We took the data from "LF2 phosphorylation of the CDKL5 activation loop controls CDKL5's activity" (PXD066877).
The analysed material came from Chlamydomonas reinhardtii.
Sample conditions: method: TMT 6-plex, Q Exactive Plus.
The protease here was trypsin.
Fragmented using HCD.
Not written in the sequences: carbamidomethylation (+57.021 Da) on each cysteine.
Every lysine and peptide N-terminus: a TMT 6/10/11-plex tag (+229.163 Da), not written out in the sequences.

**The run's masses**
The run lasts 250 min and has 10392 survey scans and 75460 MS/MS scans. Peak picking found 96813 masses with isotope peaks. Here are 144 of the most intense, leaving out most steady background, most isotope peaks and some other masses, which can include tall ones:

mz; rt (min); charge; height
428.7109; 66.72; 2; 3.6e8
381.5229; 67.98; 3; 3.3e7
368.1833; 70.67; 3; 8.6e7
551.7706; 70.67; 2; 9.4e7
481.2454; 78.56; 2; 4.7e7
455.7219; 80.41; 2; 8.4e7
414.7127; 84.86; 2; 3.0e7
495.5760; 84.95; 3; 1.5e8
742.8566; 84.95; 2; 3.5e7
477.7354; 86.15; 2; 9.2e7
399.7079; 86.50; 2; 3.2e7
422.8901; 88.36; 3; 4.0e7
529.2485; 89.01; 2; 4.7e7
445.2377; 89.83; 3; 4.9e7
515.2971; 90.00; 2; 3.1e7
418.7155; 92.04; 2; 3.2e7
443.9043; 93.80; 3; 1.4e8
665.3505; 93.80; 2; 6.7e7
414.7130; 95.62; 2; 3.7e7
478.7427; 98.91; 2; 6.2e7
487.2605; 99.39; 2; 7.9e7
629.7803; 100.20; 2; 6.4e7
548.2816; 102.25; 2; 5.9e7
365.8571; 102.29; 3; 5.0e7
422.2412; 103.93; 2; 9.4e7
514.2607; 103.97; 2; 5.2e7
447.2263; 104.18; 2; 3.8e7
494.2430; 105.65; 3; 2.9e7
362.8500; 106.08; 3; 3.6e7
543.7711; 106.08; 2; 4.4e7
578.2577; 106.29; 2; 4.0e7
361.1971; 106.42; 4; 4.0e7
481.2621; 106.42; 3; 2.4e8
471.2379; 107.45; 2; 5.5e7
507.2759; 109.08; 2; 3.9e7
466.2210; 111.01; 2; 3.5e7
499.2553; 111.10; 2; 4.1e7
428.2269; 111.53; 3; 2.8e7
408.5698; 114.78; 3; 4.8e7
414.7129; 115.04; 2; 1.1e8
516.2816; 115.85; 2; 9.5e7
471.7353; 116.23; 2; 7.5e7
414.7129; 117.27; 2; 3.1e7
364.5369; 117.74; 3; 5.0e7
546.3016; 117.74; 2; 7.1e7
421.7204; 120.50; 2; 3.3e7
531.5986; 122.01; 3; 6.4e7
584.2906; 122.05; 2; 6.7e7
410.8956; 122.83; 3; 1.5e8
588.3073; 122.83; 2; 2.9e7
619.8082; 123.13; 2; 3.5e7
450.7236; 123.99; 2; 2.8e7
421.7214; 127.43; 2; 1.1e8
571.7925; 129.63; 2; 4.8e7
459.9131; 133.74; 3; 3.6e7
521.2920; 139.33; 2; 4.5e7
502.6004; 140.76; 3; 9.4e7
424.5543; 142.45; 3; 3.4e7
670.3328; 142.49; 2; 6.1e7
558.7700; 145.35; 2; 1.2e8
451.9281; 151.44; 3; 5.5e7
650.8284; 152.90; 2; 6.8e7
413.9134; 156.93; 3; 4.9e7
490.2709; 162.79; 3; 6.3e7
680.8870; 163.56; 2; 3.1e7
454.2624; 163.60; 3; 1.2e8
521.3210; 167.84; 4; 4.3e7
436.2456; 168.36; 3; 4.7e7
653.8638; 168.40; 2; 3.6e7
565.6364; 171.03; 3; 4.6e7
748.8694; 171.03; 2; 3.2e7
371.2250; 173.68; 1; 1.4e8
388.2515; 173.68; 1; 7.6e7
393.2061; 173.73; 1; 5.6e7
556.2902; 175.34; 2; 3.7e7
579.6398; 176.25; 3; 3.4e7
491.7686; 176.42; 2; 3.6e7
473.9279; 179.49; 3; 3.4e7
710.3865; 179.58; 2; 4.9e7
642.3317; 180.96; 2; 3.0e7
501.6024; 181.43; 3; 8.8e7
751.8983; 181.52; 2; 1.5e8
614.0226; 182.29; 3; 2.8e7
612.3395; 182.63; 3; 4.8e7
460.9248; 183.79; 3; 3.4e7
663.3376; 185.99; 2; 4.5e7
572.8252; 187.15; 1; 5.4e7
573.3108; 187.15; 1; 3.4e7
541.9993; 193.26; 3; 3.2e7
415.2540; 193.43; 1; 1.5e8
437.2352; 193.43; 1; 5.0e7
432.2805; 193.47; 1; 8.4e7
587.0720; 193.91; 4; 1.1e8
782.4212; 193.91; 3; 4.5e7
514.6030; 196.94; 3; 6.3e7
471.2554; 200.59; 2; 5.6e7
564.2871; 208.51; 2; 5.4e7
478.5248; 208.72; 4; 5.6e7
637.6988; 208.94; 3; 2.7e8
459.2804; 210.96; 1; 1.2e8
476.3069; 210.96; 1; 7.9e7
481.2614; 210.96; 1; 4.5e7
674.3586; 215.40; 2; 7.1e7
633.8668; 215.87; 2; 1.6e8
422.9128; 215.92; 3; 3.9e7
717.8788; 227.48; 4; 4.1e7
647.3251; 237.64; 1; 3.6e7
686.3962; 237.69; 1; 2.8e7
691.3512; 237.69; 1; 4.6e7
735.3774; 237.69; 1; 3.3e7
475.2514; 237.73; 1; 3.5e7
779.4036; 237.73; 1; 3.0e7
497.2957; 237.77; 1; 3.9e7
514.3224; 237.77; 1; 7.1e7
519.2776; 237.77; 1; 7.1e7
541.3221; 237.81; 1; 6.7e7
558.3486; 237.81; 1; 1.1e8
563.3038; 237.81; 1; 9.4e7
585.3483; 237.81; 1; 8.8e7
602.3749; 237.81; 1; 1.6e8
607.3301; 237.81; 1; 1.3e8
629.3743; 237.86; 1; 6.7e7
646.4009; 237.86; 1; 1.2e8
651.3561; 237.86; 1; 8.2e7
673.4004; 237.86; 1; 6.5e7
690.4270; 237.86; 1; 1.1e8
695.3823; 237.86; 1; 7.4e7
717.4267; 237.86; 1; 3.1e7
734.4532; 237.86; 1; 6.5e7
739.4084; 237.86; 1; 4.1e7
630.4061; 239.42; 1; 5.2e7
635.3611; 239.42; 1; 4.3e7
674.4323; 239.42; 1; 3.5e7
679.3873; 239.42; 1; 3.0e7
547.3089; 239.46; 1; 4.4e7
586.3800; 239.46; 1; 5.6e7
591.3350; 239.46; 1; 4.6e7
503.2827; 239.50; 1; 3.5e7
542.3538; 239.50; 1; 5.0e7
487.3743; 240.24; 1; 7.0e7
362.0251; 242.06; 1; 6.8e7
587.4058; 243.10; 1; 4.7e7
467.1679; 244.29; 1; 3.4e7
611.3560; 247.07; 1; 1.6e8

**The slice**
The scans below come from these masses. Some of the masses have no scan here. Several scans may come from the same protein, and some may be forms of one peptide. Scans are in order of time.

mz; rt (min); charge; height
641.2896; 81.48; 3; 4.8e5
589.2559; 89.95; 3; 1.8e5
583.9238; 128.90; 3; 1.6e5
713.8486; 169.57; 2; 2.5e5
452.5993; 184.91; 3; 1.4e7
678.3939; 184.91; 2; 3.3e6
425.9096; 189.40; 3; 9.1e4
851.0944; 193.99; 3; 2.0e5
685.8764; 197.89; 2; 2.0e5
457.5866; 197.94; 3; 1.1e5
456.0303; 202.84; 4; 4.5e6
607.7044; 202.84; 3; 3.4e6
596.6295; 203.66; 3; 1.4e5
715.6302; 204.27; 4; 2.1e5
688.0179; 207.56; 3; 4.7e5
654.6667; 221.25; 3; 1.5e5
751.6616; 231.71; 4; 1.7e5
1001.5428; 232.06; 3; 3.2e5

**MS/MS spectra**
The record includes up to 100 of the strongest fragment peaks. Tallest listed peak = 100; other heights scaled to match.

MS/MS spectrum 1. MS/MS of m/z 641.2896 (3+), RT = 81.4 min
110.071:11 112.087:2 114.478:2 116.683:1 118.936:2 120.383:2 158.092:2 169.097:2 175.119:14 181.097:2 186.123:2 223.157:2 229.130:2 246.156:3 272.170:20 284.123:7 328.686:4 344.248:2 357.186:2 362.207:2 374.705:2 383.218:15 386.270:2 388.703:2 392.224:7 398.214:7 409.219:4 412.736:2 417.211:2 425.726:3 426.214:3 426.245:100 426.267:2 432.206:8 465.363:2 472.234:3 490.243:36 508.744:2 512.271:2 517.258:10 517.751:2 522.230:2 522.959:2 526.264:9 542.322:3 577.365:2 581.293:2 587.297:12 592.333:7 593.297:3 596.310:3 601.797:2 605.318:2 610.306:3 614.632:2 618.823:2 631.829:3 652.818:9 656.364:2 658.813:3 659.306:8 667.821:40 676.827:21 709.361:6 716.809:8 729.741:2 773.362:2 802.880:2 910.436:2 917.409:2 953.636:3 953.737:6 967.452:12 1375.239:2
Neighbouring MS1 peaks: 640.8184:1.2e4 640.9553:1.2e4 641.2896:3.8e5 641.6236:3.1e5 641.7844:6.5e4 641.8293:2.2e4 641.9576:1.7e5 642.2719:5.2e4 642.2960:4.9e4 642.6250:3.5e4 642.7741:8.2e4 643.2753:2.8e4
Interpretation: RS[Phospho]SNHGGGSPADPM[Oxidation]AR
Posterior probability: 50%
Other candidates: RSS[Phospho]NHGGGSPADPM[Oxidation]AR [45%]
The site of the modification is ambiguous.
Annotation for the first candidate:
426.245 → y4-CH4SO
667.821 → b12-H3PO4 2+
490.243 → y4
175.119 → y1
967.452 → y11-CH4SO
110.071 → Imm-H
526.264 → b9-H3PO4 2+
716.809 → b12 2+
284.123 → PAD internal
709.361 → y7-CH4SO
328.686 → b4-H3PO4 2+
425.726 → b6-H3PO4 2+
246.156 → y2
472.234 → y4-H2O
542.322 → b3-H3PO4
610.306 → b11-H3PO4 2+
112.087 → Imm-R-NH3
386.270 → b1
773.362 → y7
656.364 → b4-H3PO4
158.092 → y1-NH3
910.436 → y10-CH4SO
229.130 → y2-NH3
917.409 → y9

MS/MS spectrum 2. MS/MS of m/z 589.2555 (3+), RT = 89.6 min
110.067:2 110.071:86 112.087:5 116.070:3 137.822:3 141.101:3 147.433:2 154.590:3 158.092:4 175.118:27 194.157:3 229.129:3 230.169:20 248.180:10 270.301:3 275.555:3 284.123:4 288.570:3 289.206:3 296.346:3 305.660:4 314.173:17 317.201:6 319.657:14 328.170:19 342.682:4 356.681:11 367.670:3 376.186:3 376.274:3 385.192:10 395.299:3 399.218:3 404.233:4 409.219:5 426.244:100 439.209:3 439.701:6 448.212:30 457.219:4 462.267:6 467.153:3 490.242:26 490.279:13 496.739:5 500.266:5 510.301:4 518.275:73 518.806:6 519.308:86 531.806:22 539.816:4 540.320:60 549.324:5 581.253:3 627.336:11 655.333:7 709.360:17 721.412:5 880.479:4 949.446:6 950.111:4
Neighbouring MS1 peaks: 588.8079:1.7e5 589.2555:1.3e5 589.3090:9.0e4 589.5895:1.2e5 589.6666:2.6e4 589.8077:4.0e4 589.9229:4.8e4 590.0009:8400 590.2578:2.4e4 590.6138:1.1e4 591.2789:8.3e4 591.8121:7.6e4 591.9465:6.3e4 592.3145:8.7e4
Interpretation: SSNHGGGS[Phospho]PADPM[Oxidation]AR
Posterior probability: 99%
Other candidates: none
Annotation:
426.244 → y4-CH4SO
110.071 → Imm-H
518.275 → b3
448.212 → b8-H3PO4 2+
175.118 → y1
490.242 → y4
230.169 → tag ion
328.170 → b4 2+
709.360 → y7-CH4SO
319.657 → b4-NH3 2+
490.279 → a3
356.681 → b5 2+
627.336 → a4
385.192 → b6 2+
655.333 → b4
317.201 → b1
496.739 → b9-H3PO4 2+
500.266 → b3-H2O
112.087 → Imm-R-NH3
158.092 → y1-NH3
404.233 → b2
284.123 → PAD internal
289.206 → a1
376.186 → b6-H2O 2+
229.129 → y2-NH3

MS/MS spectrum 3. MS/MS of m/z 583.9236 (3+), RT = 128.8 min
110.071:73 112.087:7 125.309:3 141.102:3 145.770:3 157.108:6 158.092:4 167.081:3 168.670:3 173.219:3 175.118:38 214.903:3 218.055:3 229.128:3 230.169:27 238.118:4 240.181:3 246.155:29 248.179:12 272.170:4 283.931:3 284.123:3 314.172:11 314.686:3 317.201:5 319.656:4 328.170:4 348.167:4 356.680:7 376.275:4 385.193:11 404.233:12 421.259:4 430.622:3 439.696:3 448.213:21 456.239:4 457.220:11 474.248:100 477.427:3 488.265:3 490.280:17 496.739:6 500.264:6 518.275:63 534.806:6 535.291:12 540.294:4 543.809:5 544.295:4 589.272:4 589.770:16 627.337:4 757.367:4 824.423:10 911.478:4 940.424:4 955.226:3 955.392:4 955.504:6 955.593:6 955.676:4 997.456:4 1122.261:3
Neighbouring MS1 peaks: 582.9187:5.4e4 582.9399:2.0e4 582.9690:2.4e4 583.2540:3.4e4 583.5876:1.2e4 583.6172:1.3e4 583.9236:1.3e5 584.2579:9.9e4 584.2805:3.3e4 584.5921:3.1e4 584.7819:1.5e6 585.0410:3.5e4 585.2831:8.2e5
Relative to scan 2, this peptide measures about 16.00 Da lighter. The peaks in common include scan 2's b1, b2, b3, b4 2+, b5 2+, b6 2+ and y1. Shifted by that mass: that scan's y4 to 474.248.
Interpretation: SSNHGGGS[Phospho]PADPMAR
Posterior probability: 99%
Other candidates: none
Annotation:
474.248 → y4
110.071 → Imm-H
518.275 → b3
175.118 → y1
246.155 → y2
230.169 → tag ion
448.213 → b8-H3PO4 2+
490.280 → a3
589.770 → b11-H3PO4 2+
404.233 → b2
457.220 → y4-NH3
385.193 → b6 2+
356.680 → b5 2+
112.087 → Imm-R-NH3
496.739 → b9-H3PO4 2+
157.108 → y1-H2O
500.264 → b3-H2O
317.201 → b1
328.170 → b4 2+
757.367 → y7
456.239 → y4-H2O
319.656 → b4-NH3 2+
158.092 → y1-NH3
940.424 → y10-H3PO4
997.456 → y11-H3PO4
348.167 → b5-NH3 2+
589.272 → y5
284.123 → PAD internal
229.128 → y2-NH3

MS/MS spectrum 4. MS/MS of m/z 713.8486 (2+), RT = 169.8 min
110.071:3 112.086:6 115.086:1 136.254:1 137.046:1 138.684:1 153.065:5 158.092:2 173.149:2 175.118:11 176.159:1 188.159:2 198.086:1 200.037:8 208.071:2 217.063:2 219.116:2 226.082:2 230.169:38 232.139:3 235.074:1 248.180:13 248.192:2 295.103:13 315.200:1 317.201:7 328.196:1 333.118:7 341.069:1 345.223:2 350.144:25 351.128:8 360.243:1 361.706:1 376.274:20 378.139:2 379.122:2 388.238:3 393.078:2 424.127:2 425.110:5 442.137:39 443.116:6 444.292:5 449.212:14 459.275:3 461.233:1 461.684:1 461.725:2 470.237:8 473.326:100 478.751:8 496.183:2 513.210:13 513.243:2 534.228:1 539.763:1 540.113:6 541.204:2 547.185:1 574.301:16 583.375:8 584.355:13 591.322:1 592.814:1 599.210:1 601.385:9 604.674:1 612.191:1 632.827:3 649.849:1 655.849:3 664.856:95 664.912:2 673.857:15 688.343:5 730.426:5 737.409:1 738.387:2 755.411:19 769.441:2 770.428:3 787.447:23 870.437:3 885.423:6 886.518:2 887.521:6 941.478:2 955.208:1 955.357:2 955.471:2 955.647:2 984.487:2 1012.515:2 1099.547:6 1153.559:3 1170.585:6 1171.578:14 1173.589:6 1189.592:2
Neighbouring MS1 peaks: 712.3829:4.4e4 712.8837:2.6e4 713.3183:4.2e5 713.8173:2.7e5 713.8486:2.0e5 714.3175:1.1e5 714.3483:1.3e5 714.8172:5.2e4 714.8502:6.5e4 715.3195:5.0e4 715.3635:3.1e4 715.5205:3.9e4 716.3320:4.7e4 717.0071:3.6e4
Interpretation: SAADNQS[Phospho]VLGR
Posterior probability: 99%
Other candidates: none
Annotation:
664.856 → precursor-H3PO4 2+
230.169 → tag ion
755.411 → y7-H3PO4
574.301 → b4
175.118 → y1
317.201 → b1
885.423 → b7-H3PO4
112.086 → Imm-R-NH3
688.343 → b5
444.292 → y4
459.275 → b3
232.139 → y2
870.437 → y8-H3PO4
388.238 → b2
1012.515 → y10-H3PO4
941.478 → y9-H3PO4
158.092 → y1-NH3
984.487 → b8-H3PO4
345.223 → y3
328.196 → y3-NH3
360.243 → a2

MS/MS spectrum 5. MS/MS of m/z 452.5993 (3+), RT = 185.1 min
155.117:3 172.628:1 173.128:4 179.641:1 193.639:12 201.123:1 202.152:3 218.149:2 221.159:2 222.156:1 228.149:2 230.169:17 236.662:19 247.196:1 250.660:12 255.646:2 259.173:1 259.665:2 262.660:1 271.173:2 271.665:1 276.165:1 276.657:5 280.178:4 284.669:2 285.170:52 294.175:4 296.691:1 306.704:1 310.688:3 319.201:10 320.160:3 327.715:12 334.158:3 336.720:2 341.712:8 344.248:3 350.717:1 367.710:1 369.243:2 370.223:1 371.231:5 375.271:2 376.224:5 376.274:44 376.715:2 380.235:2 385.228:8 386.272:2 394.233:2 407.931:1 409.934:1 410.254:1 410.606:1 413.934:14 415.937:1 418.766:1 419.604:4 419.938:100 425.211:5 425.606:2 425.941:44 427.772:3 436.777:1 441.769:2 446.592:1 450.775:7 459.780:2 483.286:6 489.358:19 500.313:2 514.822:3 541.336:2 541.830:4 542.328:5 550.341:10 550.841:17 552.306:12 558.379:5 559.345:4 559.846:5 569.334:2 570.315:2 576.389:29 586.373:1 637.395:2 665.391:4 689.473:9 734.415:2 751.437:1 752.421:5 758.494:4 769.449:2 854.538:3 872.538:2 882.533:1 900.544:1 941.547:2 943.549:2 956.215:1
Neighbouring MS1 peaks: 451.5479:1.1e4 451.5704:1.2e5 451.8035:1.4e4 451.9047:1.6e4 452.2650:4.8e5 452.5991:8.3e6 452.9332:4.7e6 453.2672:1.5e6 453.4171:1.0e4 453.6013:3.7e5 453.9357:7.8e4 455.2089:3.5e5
Interpretation: RNS[Phospho]LSIK
Posterior probability: 99%
Other candidates: none
Annotation:
419.938 → precursor-H3PO4 3+
285.170 → b3-H3PO4 2+
376.274 → y1
576.389 → y3
489.358 → y2
230.169 → tag ion
193.639 → b1 2+
250.660 → b2 2+
689.473 → y4
341.712 → b4-H3PO4 2+
385.228 → b5-H3PO4 2+
483.286 → b2-NH3
425.211 → b5-H2O 2+
558.379 → y3-H2O
173.128 → LS-CO internal
758.494 → y5-H3PO4
334.158 → b3 2+
769.449 → b5-H3PO4
872.538 → y6-H3PO4
500.313 → b2
441.769 → b6-H3PO4 2+
569.334 → b3-H3PO4
386.272 → b1
201.123 → LS internal
446.592 → precursor-H2O 3+
882.533 → b6-H3PO4

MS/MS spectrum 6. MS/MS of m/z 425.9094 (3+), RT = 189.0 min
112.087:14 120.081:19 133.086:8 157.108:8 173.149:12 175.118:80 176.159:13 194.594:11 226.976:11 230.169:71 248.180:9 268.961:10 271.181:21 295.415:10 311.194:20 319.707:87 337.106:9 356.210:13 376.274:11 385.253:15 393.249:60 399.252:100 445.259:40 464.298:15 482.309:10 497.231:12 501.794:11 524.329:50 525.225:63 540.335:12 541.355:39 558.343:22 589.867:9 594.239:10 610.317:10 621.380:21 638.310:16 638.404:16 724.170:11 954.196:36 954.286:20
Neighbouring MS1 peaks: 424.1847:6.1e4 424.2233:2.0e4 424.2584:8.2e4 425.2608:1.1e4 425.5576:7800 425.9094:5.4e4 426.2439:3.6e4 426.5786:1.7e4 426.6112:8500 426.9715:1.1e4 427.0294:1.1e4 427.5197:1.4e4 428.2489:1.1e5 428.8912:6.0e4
Interpretation: S[Phospho]GALPPLRR
Posterior probability: 99%
Other candidates: none
Annotation:
319.707 → y5 2+
175.118 → y1
230.169 → tag ion
525.225 → b3
393.249 → precursor-H3PO4 3+
524.329 → y4-NH3
541.355 → y4
271.181 → y4 2+
621.380 → y5-NH3
311.194 → y5-NH3 2+
638.404 → y5
638.310 → b4
464.298 → PPLR internal
112.087 → Imm-R-NH3
356.210 → b2-H3PO4
497.231 → a3
540.335 → b4-H3PO4
610.317 → a4
157.108 → y1-H2O

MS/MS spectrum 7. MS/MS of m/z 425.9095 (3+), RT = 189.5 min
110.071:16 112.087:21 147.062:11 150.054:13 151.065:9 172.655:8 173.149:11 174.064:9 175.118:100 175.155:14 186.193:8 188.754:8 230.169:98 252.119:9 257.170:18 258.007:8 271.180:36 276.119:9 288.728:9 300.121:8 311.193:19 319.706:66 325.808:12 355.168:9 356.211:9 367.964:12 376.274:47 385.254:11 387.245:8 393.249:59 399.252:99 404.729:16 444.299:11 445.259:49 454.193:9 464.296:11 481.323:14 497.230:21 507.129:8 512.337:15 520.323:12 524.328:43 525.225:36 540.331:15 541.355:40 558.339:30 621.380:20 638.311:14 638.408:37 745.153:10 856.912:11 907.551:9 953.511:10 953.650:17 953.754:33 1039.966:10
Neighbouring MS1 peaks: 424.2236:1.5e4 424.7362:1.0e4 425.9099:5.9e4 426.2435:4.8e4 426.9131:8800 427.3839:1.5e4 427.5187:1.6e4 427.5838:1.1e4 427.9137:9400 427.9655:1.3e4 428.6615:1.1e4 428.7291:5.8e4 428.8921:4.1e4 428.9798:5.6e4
Same precursor as scan 6. Shared peaks include scan 6's b3, b4, y1, y4, y4 2+, y5 and y5 2+.
Interpretation: S[Phospho]GALPPLRR
Posterior probability: 99%
Other candidates: none
Annotation:
175.118 → y1
230.169 → tag ion
319.706 → y5 2+
393.249 → precursor-H3PO4 3+
524.328 → y4-NH3
541.355 → y4
638.408 → y5
525.225 → b3
271.180 → y4 2+
497.230 → a3
112.087 → Imm-R-NH3
621.380 → y5-NH3
311.193 → y5-NH3 2+
540.331 → b4-H3PO4
638.311 → b4
464.296 → PPLR internal
444.299 → y3
454.193 → b2
356.211 → b2-H3PO4

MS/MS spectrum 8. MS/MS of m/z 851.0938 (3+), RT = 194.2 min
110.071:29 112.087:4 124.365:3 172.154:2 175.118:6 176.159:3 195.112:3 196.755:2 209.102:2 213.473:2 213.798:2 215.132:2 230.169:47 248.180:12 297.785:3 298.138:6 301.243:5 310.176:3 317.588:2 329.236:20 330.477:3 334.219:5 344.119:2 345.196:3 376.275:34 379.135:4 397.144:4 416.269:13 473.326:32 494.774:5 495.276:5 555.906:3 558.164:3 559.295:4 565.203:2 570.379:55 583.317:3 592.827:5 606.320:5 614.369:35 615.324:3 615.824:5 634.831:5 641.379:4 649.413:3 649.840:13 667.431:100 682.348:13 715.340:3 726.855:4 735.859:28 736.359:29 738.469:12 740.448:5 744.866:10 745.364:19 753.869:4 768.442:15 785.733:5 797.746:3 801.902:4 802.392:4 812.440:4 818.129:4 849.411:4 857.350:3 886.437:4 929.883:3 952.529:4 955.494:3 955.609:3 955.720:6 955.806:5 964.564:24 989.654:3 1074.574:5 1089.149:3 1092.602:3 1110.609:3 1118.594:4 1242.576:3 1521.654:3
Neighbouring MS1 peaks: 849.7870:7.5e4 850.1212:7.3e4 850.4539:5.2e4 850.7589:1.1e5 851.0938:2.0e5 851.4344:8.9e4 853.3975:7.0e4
Interpretation: VSPTPGPSS[Phospho]AHGSDPEAPPPK selected as M+1
Posterior probability: 60%
Other candidates: VSPTPGPSSAHGS[Phospho]DPEAPPPK selected as M+1 [35%]
The site of the modification is ambiguous.
Annotation for the first candidate:
667.431 → y4
570.379 → y3
230.169 → tag ion
614.369 → b4
376.275 → y1
473.326 → y2
110.071 → Imm-H
964.564 → y7
329.236 → b1
745.364 → b14-H3PO4 2+ iso1
768.442 → b6
416.269 → b2
738.469 → y5
744.866 → b14-H3PO4 2+
298.138 → PEA internal
334.219 → y4 2+
301.243 → a1
615.824 → b11-H3PO4 2+ iso1
740.448 → a6
952.529 → b8
397.144 → HGSD internal
615.324 → b11-H3PO4 2+
195.112 → PP internal
209.102 → AH internal

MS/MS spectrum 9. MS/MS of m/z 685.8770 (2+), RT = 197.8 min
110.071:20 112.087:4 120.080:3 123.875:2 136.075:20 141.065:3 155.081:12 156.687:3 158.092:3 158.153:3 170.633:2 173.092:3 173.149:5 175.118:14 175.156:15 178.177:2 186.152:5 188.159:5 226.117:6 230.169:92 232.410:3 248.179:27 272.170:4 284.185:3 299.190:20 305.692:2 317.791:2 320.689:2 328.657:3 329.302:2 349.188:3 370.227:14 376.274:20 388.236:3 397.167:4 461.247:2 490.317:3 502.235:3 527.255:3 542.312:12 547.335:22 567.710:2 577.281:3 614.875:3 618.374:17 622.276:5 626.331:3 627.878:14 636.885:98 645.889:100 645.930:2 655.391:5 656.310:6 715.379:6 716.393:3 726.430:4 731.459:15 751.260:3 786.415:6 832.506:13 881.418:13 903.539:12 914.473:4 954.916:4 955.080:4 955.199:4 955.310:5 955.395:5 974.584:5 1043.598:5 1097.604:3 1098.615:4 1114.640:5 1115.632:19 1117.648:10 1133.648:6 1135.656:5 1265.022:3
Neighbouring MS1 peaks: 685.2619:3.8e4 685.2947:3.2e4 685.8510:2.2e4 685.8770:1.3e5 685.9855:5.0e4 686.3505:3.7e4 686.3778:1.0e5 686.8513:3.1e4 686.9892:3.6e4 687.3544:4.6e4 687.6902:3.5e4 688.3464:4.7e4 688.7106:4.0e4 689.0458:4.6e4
Interpretation: S[Phospho]AATLAGNK
Posterior probability: 99%
Other candidates: none
Annotation:
636.885 → precursor-H3PO4 2+
230.169 → tag ion
547.335 → y3
376.274 → y1
618.374 → y4
731.459 → y5
370.227 → b2-H3PO4
832.506 → y6
542.312 → b4-H3PO4
903.539 → y7
974.584 → y8
655.391 → b5-H3PO4
622.276 → b4-H2O
397.167 → b1
726.430 → b6-H3PO4
490.317 → y2

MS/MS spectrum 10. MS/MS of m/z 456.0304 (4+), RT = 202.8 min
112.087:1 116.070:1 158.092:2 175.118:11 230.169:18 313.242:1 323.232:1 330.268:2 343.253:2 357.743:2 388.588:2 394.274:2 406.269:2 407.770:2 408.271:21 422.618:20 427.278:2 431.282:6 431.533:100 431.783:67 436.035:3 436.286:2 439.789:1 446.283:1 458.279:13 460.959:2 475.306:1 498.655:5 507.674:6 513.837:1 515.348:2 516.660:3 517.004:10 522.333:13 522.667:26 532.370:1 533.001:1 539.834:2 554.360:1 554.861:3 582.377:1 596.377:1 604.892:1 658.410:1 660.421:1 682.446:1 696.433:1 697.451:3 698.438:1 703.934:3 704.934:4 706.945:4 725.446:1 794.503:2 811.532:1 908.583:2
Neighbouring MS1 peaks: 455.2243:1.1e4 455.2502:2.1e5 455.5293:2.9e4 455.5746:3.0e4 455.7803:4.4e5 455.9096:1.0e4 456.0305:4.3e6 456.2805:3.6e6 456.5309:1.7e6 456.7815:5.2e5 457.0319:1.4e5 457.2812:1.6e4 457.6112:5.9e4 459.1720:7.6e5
Interpretation: LDKPPS[Phospho]IKR
Posterior probability: 99%
Other candidates: none
Annotation:
431.533 → precursor-H3PO4 4+
431.783 → precursor-H3PO4 4+ iso1
408.271 → b3 2+
230.169 → tag ion
458.279 → b2
175.118 → y1
515.348 → y2-NH3
343.253 → b1
908.583 → y6-H3PO4
539.834 → b6-H3PO4 2+
357.743 → y4-H3PO4 2+
158.092 → y1-NH3
406.269 → y5-H3PO4 2+
112.087 → Imm-R-NH3
323.232 → y3 2+
811.532 → y5-H3PO4
596.377 → b7-H3PO4 2+
532.370 → y2

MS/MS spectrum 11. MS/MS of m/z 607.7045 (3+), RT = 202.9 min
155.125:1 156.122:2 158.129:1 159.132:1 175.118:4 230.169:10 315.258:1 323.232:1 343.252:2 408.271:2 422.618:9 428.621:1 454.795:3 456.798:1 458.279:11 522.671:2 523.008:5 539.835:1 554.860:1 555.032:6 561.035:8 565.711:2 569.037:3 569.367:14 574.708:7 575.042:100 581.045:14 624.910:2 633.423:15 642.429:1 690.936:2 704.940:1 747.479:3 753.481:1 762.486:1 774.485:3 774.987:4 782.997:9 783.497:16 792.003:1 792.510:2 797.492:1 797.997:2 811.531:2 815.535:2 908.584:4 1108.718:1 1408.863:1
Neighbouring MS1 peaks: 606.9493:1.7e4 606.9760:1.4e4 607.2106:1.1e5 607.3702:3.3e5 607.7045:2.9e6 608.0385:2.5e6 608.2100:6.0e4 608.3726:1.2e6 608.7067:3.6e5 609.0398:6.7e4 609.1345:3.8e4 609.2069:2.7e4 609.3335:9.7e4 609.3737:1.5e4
The same neutral mass as scan 10, in a different charge state and at about the same time. Shared peaks include that scan's b1, b2, b3 2+, y1 and y3 2+.
Interpretation: LDKPPS[Phospho]IKR
Posterior probability: 99%
Other candidates: none
Annotation:
575.042 → precursor-H3PO4 3+
633.423 → y7-H3PO4 2+
458.279 → b2
230.169 → tag ion
175.118 → y1
908.584 → y6-H3PO4
454.795 → y6-H3PO4 2+
408.271 → b3 2+
343.252 → b1
815.535 → b3
690.936 → y8-H3PO4 2+
811.531 → y5-H3PO4
315.258 → a1
456.798 → b4 2+
323.232 → y3 2+
539.835 → b6-H3PO4 2+

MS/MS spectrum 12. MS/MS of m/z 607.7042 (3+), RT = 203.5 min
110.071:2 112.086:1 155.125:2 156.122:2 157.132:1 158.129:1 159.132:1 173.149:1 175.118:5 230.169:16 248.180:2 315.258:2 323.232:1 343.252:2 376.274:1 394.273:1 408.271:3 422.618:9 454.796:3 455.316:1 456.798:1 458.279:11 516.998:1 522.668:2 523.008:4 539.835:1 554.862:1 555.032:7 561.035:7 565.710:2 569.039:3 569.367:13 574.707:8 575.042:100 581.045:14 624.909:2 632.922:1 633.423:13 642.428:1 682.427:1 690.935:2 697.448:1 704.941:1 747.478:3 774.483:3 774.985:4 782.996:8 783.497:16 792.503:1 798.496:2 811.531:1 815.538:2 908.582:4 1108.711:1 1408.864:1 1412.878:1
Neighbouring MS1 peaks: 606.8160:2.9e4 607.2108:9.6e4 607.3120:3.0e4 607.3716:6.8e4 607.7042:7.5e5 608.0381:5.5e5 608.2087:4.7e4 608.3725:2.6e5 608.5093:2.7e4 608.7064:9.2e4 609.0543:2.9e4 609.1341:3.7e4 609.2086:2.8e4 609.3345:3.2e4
The same precursor as scan 11. The peaks in common include that scan's b1, b2, b3, b3 2+, b4 2+, y1 and y3 2+.
Interpretation: LDKPPS[Phospho]IKR
Posterior probability: 99%
Other candidates: none
Annotation:
575.042 → precursor-H3PO4 3+
230.169 → tag ion
633.423 → y7-H3PO4 2+
458.279 → b2
175.118 → y1
908.582 → y6-H3PO4
408.271 → b3 2+
454.796 → y6-H3PO4 2+
343.252 → b1
815.538 → b3
690.935 → y8-H3PO4 2+
315.258 → a1
323.232 → y3 2+
811.531 → y5-H3PO4
456.798 → b4 2+
112.086 → Imm-R-NH3
539.835 → b6-H3PO4 2+
455.316 → KP internal

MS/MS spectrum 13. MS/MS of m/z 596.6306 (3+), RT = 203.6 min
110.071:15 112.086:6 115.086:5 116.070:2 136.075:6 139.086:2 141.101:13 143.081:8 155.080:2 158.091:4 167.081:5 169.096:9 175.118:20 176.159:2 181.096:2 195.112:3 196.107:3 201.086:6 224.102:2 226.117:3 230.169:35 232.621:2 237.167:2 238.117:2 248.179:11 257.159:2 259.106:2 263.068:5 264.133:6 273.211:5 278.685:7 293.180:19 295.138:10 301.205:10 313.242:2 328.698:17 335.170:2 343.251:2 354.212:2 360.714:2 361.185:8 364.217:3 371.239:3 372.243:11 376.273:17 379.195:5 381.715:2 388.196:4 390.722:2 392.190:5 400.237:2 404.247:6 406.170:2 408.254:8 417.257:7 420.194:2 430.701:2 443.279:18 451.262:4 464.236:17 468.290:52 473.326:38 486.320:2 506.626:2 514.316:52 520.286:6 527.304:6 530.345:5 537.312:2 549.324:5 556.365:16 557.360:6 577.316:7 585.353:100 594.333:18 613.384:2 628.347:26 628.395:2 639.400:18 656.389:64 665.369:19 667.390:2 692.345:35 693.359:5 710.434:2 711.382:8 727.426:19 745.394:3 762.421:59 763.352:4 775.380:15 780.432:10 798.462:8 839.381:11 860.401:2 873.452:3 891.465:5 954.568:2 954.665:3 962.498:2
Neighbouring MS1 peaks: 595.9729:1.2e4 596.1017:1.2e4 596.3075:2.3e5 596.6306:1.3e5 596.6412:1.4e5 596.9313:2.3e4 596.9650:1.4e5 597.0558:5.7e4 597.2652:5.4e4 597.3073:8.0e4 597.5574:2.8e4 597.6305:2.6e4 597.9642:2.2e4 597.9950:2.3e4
Interpretation: SM[Oxidation]LDM[Oxidation]PPTT[Phospho]PK
Posterior probability: 90%
Other candidates: none
Annotation:
473.326 → y2
230.169 → tag ion
692.345 → b4
628.347 → b4-CH4SO
376.273 → y1
464.236 → b2
556.365 → y3-H3PO4
775.380 → b5-CH4SO
839.381 → b5
278.685 → y3-H3PO4 2+
577.316 → b3
549.324 → a3
237.167 → y2 2+
400.237 → b2-CH4SO

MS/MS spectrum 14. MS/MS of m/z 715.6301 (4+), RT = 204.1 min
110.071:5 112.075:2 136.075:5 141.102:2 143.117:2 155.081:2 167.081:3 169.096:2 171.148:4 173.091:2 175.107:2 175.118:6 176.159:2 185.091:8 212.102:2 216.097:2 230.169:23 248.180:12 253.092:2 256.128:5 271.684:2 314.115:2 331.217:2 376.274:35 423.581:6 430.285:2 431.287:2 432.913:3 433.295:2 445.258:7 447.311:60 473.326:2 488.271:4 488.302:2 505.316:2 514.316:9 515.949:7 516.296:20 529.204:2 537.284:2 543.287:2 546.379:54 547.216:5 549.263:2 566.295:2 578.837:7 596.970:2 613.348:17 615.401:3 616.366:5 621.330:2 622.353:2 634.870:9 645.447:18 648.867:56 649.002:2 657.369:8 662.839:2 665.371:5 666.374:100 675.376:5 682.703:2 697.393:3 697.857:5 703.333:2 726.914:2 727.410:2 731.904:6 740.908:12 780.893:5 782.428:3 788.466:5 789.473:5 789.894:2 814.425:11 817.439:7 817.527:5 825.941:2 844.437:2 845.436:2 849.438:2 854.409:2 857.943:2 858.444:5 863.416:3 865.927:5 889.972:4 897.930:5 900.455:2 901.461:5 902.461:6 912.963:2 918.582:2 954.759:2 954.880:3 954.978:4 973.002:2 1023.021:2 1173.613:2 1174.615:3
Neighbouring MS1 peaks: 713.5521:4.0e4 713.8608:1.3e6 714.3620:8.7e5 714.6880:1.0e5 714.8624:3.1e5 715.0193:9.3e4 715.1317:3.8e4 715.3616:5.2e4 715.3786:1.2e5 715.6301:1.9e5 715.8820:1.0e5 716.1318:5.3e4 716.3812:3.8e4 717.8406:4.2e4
Interpretation: SQAPGKES[Phospho]APSM[Oxidation]SQTTAVVAK selected as M+1
Posterior probability: 98%
Other candidates: none
Annotation:
447.311 → y2
648.867 → b9-H3PO4 2+
546.379 → y3
376.274 → y1
230.169 → tag ion
516.296 → b3
645.447 → y4
613.348 → b4
740.908 → b11-H3PO4 2+
814.425 → b12-H3PO4 2+
514.316 → b6 2+
185.091 → PS internal
578.837 → b7 2+
445.258 → b2
697.857 → b9 2+
256.128 → APS internal
897.930 → b13-H2O 2+
858.444 → b13-H3PO4 2+ iso1
547.216 → PSM[Oxidation]SQ internal
780.893 → b11-H2O 2+
817.527 → y6
167.081 → PS-H2O internal
863.416 → b12 2+
697.393 → b10-H3PO4 2+
173.091 → TA internal
857.943 → b13-H3PO4 2+
918.582 → y7
169.096 → AP internal
505.316 → b6-H2O 2+
430.285 → y2-NH3
1023.021 → b16-H3PO4 2+
789.894 → b11 2+
488.302 → a3
854.409 → b12-H2O 2+
216.097 → SQ internal
155.081 → PG internal
141.102 → AP-CO internal

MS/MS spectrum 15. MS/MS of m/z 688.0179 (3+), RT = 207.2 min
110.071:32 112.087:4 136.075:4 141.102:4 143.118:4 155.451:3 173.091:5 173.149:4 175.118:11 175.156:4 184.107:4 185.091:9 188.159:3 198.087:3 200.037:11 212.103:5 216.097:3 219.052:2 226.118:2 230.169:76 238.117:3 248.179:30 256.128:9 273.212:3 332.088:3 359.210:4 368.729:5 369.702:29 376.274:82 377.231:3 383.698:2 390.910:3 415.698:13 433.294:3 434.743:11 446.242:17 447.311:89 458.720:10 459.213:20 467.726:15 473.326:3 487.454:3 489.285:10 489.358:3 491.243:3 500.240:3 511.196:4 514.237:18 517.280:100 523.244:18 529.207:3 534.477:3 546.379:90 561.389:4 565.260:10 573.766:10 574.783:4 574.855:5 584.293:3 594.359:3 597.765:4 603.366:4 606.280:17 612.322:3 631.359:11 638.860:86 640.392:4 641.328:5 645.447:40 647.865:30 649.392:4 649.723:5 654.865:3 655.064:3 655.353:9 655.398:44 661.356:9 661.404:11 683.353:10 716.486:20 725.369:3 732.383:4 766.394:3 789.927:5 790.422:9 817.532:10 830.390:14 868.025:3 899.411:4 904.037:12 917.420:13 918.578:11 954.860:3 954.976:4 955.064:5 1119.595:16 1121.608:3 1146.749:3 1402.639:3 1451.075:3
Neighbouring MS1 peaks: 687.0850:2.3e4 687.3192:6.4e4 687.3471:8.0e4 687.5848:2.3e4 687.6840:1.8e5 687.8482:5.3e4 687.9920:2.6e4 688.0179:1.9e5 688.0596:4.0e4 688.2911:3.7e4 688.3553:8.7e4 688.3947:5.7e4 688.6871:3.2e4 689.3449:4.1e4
Interpretation: ESAPS[Phospho]M[Oxidation]SQTTAVVAK selected as M+1
Posterior probability: 95%
Other candidates: ESAPSM[Oxidation]S[Phospho]QTTAVVAK selected as M+1 [5%]
The site of the modification is ambiguous.
Annotation for the first candidate:
517.280 → b3
546.379 → y3
447.311 → y2
376.274 → y1
230.169 → tag ion
645.447 → y4
716.486 → y5
446.242 → b2
830.390 → b6-H3PO4
917.420 → b7-H3PO4
918.578 → y7
489.285 → a3
817.532 → y6
683.353 → b5-H3PO4
256.128 → SAP internal
359.210 → b1
238.117 → SAP-H2O internal

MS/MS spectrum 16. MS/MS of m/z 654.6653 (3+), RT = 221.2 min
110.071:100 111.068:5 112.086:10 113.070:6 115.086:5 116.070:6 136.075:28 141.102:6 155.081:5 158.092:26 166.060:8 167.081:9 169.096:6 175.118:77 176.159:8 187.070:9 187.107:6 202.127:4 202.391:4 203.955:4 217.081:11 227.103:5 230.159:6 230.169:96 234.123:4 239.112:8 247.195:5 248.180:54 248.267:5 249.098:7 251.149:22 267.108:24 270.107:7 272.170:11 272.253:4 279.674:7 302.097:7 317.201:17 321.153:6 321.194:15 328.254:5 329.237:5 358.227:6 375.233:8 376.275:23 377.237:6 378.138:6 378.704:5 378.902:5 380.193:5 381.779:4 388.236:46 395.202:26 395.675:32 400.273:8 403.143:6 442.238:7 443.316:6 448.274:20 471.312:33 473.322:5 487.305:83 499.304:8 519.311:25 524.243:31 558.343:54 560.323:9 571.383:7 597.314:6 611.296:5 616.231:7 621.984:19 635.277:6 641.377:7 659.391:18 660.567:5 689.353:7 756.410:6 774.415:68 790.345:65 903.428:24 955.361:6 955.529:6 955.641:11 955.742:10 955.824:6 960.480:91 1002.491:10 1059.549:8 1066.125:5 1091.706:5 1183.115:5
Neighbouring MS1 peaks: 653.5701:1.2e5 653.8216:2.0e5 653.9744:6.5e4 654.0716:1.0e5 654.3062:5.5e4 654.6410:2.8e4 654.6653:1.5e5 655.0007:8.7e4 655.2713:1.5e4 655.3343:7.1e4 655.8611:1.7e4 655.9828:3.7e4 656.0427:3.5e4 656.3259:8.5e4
Interpretation: SAVATDADVLHEEGYR
Posterior probability: 99%
Other candidates: none
Annotation:
110.071 → Imm-H
230.169 → tag ion
960.480 → b8
487.305 → b3
175.118 → y1
774.415 → b6
790.345 → y6
558.343 → b4
388.236 → b2
395.675 → y6 2+
524.243 → y4
136.075 → Imm-Y
395.202 → y3
158.092 → y1-NH3
267.108 → HE internal
903.428 → y7
251.149 → LH internal
659.391 → b5
317.201 → b1
217.081 → TD internal
1002.491 → y8
112.086 → Imm-R-NH3
187.070 → DA internal
1059.549 → b9
239.112 → HE-CO internal
641.377 → b5-H2O
302.097 → DAD internal
249.098 → HE-H2O internal
403.143 → TDAD internal
321.153 → y2-NH3
635.277 → y5-H2O
756.410 → b6-H2O
380.193 → LHE internal

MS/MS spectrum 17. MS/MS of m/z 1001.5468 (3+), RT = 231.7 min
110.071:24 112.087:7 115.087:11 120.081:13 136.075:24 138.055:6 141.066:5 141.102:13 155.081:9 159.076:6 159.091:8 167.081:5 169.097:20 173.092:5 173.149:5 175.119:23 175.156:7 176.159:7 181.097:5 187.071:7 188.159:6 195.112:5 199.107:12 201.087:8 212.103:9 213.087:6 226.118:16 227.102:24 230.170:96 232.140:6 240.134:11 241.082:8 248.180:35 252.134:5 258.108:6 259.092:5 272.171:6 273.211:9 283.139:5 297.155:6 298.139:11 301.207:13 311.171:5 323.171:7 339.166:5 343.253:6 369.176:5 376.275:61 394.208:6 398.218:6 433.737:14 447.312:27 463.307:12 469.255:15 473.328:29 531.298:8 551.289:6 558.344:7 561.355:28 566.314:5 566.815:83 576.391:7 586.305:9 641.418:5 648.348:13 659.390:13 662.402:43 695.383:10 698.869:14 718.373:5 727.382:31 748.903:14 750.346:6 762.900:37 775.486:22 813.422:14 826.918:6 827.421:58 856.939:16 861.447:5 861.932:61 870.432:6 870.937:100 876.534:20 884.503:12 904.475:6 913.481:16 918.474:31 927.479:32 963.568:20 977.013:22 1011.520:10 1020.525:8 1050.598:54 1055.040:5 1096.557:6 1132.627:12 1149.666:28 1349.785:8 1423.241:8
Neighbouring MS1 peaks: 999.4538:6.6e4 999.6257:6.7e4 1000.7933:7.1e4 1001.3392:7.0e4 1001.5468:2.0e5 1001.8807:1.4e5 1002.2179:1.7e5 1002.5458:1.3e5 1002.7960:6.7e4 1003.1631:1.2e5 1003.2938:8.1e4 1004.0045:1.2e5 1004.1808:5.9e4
Interpretation: ATEKEDYTGAESIVSSTLTNAK
Posterior probability: 99%
Other candidates: none
Annotation:
870.937 → b12 2+
230.170 → tag ion
566.815 → b6 2+
861.932 → b12-H2O 2+
376.275 → y1
827.421 → b11 2+
1050.598 → y8
662.402 → y4
762.900 → b10 2+
927.479 → b13 2+
918.474 → b13-H2O 2+
727.382 → b9 2+
1149.666 → y9
561.355 → y3
447.312 → y2
136.075 → Imm-Y
977.013 → b14 2+
775.486 → y5
963.568 → y7
876.534 → y6
698.869 → b8 2+
648.348 → b7 2+
301.207 → b1
1132.627 → b6
1011.520 → b15-H2O 2+
273.211 → a1
531.298 → b3
1349.785 → y11
201.087 → AE internal
1020.525 → b15 2+
258.108 → GAE internal
159.076 → TG internal
173.092 → AE-CO internal
718.373 → b9-H2O 2+
1055.040 → b16-H2O 2+
141.066 → TG-H2O internal

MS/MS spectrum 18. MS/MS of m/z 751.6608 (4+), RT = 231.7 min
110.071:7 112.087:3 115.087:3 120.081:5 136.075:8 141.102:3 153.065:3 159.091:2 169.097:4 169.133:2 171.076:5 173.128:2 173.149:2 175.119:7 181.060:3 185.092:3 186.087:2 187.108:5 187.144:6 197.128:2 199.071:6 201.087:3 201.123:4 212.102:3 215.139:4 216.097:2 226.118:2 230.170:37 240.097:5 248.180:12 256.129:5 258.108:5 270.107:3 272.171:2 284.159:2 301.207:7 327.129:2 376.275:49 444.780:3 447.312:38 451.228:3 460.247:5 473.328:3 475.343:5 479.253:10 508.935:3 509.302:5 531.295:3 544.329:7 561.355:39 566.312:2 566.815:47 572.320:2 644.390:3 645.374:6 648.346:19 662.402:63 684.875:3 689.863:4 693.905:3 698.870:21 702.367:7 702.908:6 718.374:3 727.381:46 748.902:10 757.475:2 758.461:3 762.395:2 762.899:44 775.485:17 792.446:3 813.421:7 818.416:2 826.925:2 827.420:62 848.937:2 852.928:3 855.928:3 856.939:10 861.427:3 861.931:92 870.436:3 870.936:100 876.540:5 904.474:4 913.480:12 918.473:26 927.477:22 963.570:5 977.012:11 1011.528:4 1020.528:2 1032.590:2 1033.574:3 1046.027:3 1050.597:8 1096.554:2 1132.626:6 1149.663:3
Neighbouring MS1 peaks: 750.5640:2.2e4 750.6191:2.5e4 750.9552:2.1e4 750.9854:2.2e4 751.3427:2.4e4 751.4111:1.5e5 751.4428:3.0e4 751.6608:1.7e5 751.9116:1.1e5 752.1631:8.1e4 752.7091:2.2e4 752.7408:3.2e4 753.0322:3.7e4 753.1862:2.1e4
Interpretation: ATEKEDYTGAESIVSSTLTNAK selected as M+1
Posterior probability: 99%
Other candidates: none
Annotation:
870.936 → b12 2+
861.931 → b12-H2O 2+
662.402 → y4
827.420 → b11 2+
376.275 → y1
566.815 → b6 2+
727.381 → b9 2+
762.899 → b10 2+
561.355 → y3
447.312 → y2
230.170 → tag ion
918.473 → b13-H2O 2+
927.477 → b13 2+
698.870 → b8 2+
648.346 → b7 2+
775.485 → y5
977.012 → b14 2+
1050.597 → y8
136.075 → Imm-Y
544.329 → y3-NH3
301.207 → b1
645.374 → y4-NH3
187.144 → TL-CO internal
1132.626 → b6
876.540 → y6
258.108 → GAE internal
509.302 → b5 2+
187.108 → VS internal
963.570 → y7
240.097 → GAE-H2O internal
169.097 → VS-H2O internal
215.139 → TL internal
689.863 → b8-H2O 2+
1011.528 → b15-H2O 2+
201.123 → SI internal
718.374 → b9-H2O 2+
531.295 → b3
444.780 → b4 2+
1033.574 → y8-NH3
644.390 → y4-H2O
758.461 → y5-NH3
201.087 → AE internal
1149.663 → y9
173.128 → SI-CO internal
197.128 → TL-H2O internal
1020.528 → b15 2+
216.097 → TN internal
757.475 → y5-H2O
818.416 → b11-H2O 2+
1032.590 → y8-H2O
186.087 → NA internal

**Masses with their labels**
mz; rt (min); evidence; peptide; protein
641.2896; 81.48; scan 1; RS[Phospho]SNHGGGSPADPM[Oxidation]AR (site uncertain); MIR domain-containing protein (A0A2K3CTW4)
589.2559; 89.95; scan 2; SSNHGGGS[Phospho]PADPM[Oxidation]AR; MIR domain-containing protein (A0A2K3CTW4)
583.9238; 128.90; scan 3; SSNHGGGS[Phospho]PADPMAR; MIR domain-containing protein (A0A2K3CTW4)
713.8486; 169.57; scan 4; SAADNQS[Phospho]VLGR; MIR domain-containing protein (A0A2K3CTW4)
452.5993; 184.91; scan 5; RNS[Phospho]LSIK; MIR domain-containing protein (A0A2K3CTW4)
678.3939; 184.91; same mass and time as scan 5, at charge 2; RNS[Phospho]LSIK; MIR domain-containing protein (A0A2K3CTW4)
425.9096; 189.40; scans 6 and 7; S[Phospho]GALPPLRR; MIR domain-containing protein (A0A2K3CTW4)
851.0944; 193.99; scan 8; VSPTPGPSS[Phospho]AHGSDPEAPPPK selected as M+1 (site uncertain); MIR domain-containing protein (A0A2K3CTW4)
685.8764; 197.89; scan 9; S[Phospho]AATLAGNK; MIR domain-containing protein (A0A2K3CTW4)
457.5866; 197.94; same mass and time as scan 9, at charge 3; S[Phospho]AATLAGNK; MIR domain-containing protein (A0A2K3CTW4)
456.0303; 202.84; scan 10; LDKPPS[Phospho]IKR; MIR domain-containing protein (A0A2K3CTW4)
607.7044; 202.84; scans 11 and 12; LDKPPS[Phospho]IKR; MIR domain-containing protein (A0A2K3CTW4)
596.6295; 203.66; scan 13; SM[Oxidation]LDM[Oxidation]PPTT[Phospho]PK; MIR domain-containing protein (A0A2K3CTW4)
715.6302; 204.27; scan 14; SQAPGKES[Phospho]APSM[Oxidation]SQTTAVVAK selected as M+1; MIR domain-containing protein (A0A2K3CTW4)
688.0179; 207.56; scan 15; ESAPS[Phospho]M[Oxidation]SQTTAVVAK selected as M+1 (site uncertain); MIR domain-containing protein (A0A2K3CTW4)
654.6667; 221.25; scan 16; SAVATDADVLHEEGYR; MIR domain-containing protein (A0A2K3CTW4)
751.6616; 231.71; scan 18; ATEKEDYTGAESIVSSTLTNAK selected as M+1; MIR domain-containing protein (A0A2K3CTW4)
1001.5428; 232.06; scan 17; ATEKEDYTGAESIVSSTLTNAK; MIR domain-containing protein (A0A2K3CTW4)

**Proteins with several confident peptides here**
- Scans 1, 2, 3, 4, 5, 6, 7, 8, 9, 10, 11, 12, 13, 14, 15, 16, 17 and 18: 13 peptides of MIR domain-containing protein (CHLRE_16g665450v5, A0A2K3CTW4). These scans cover residues 462-477, 978-988, 1042-1052, 1212-1241, 1874-1894, 2253-2268, 2309-2323, 2329-2337 and 3144-3165 of its 3210 residues.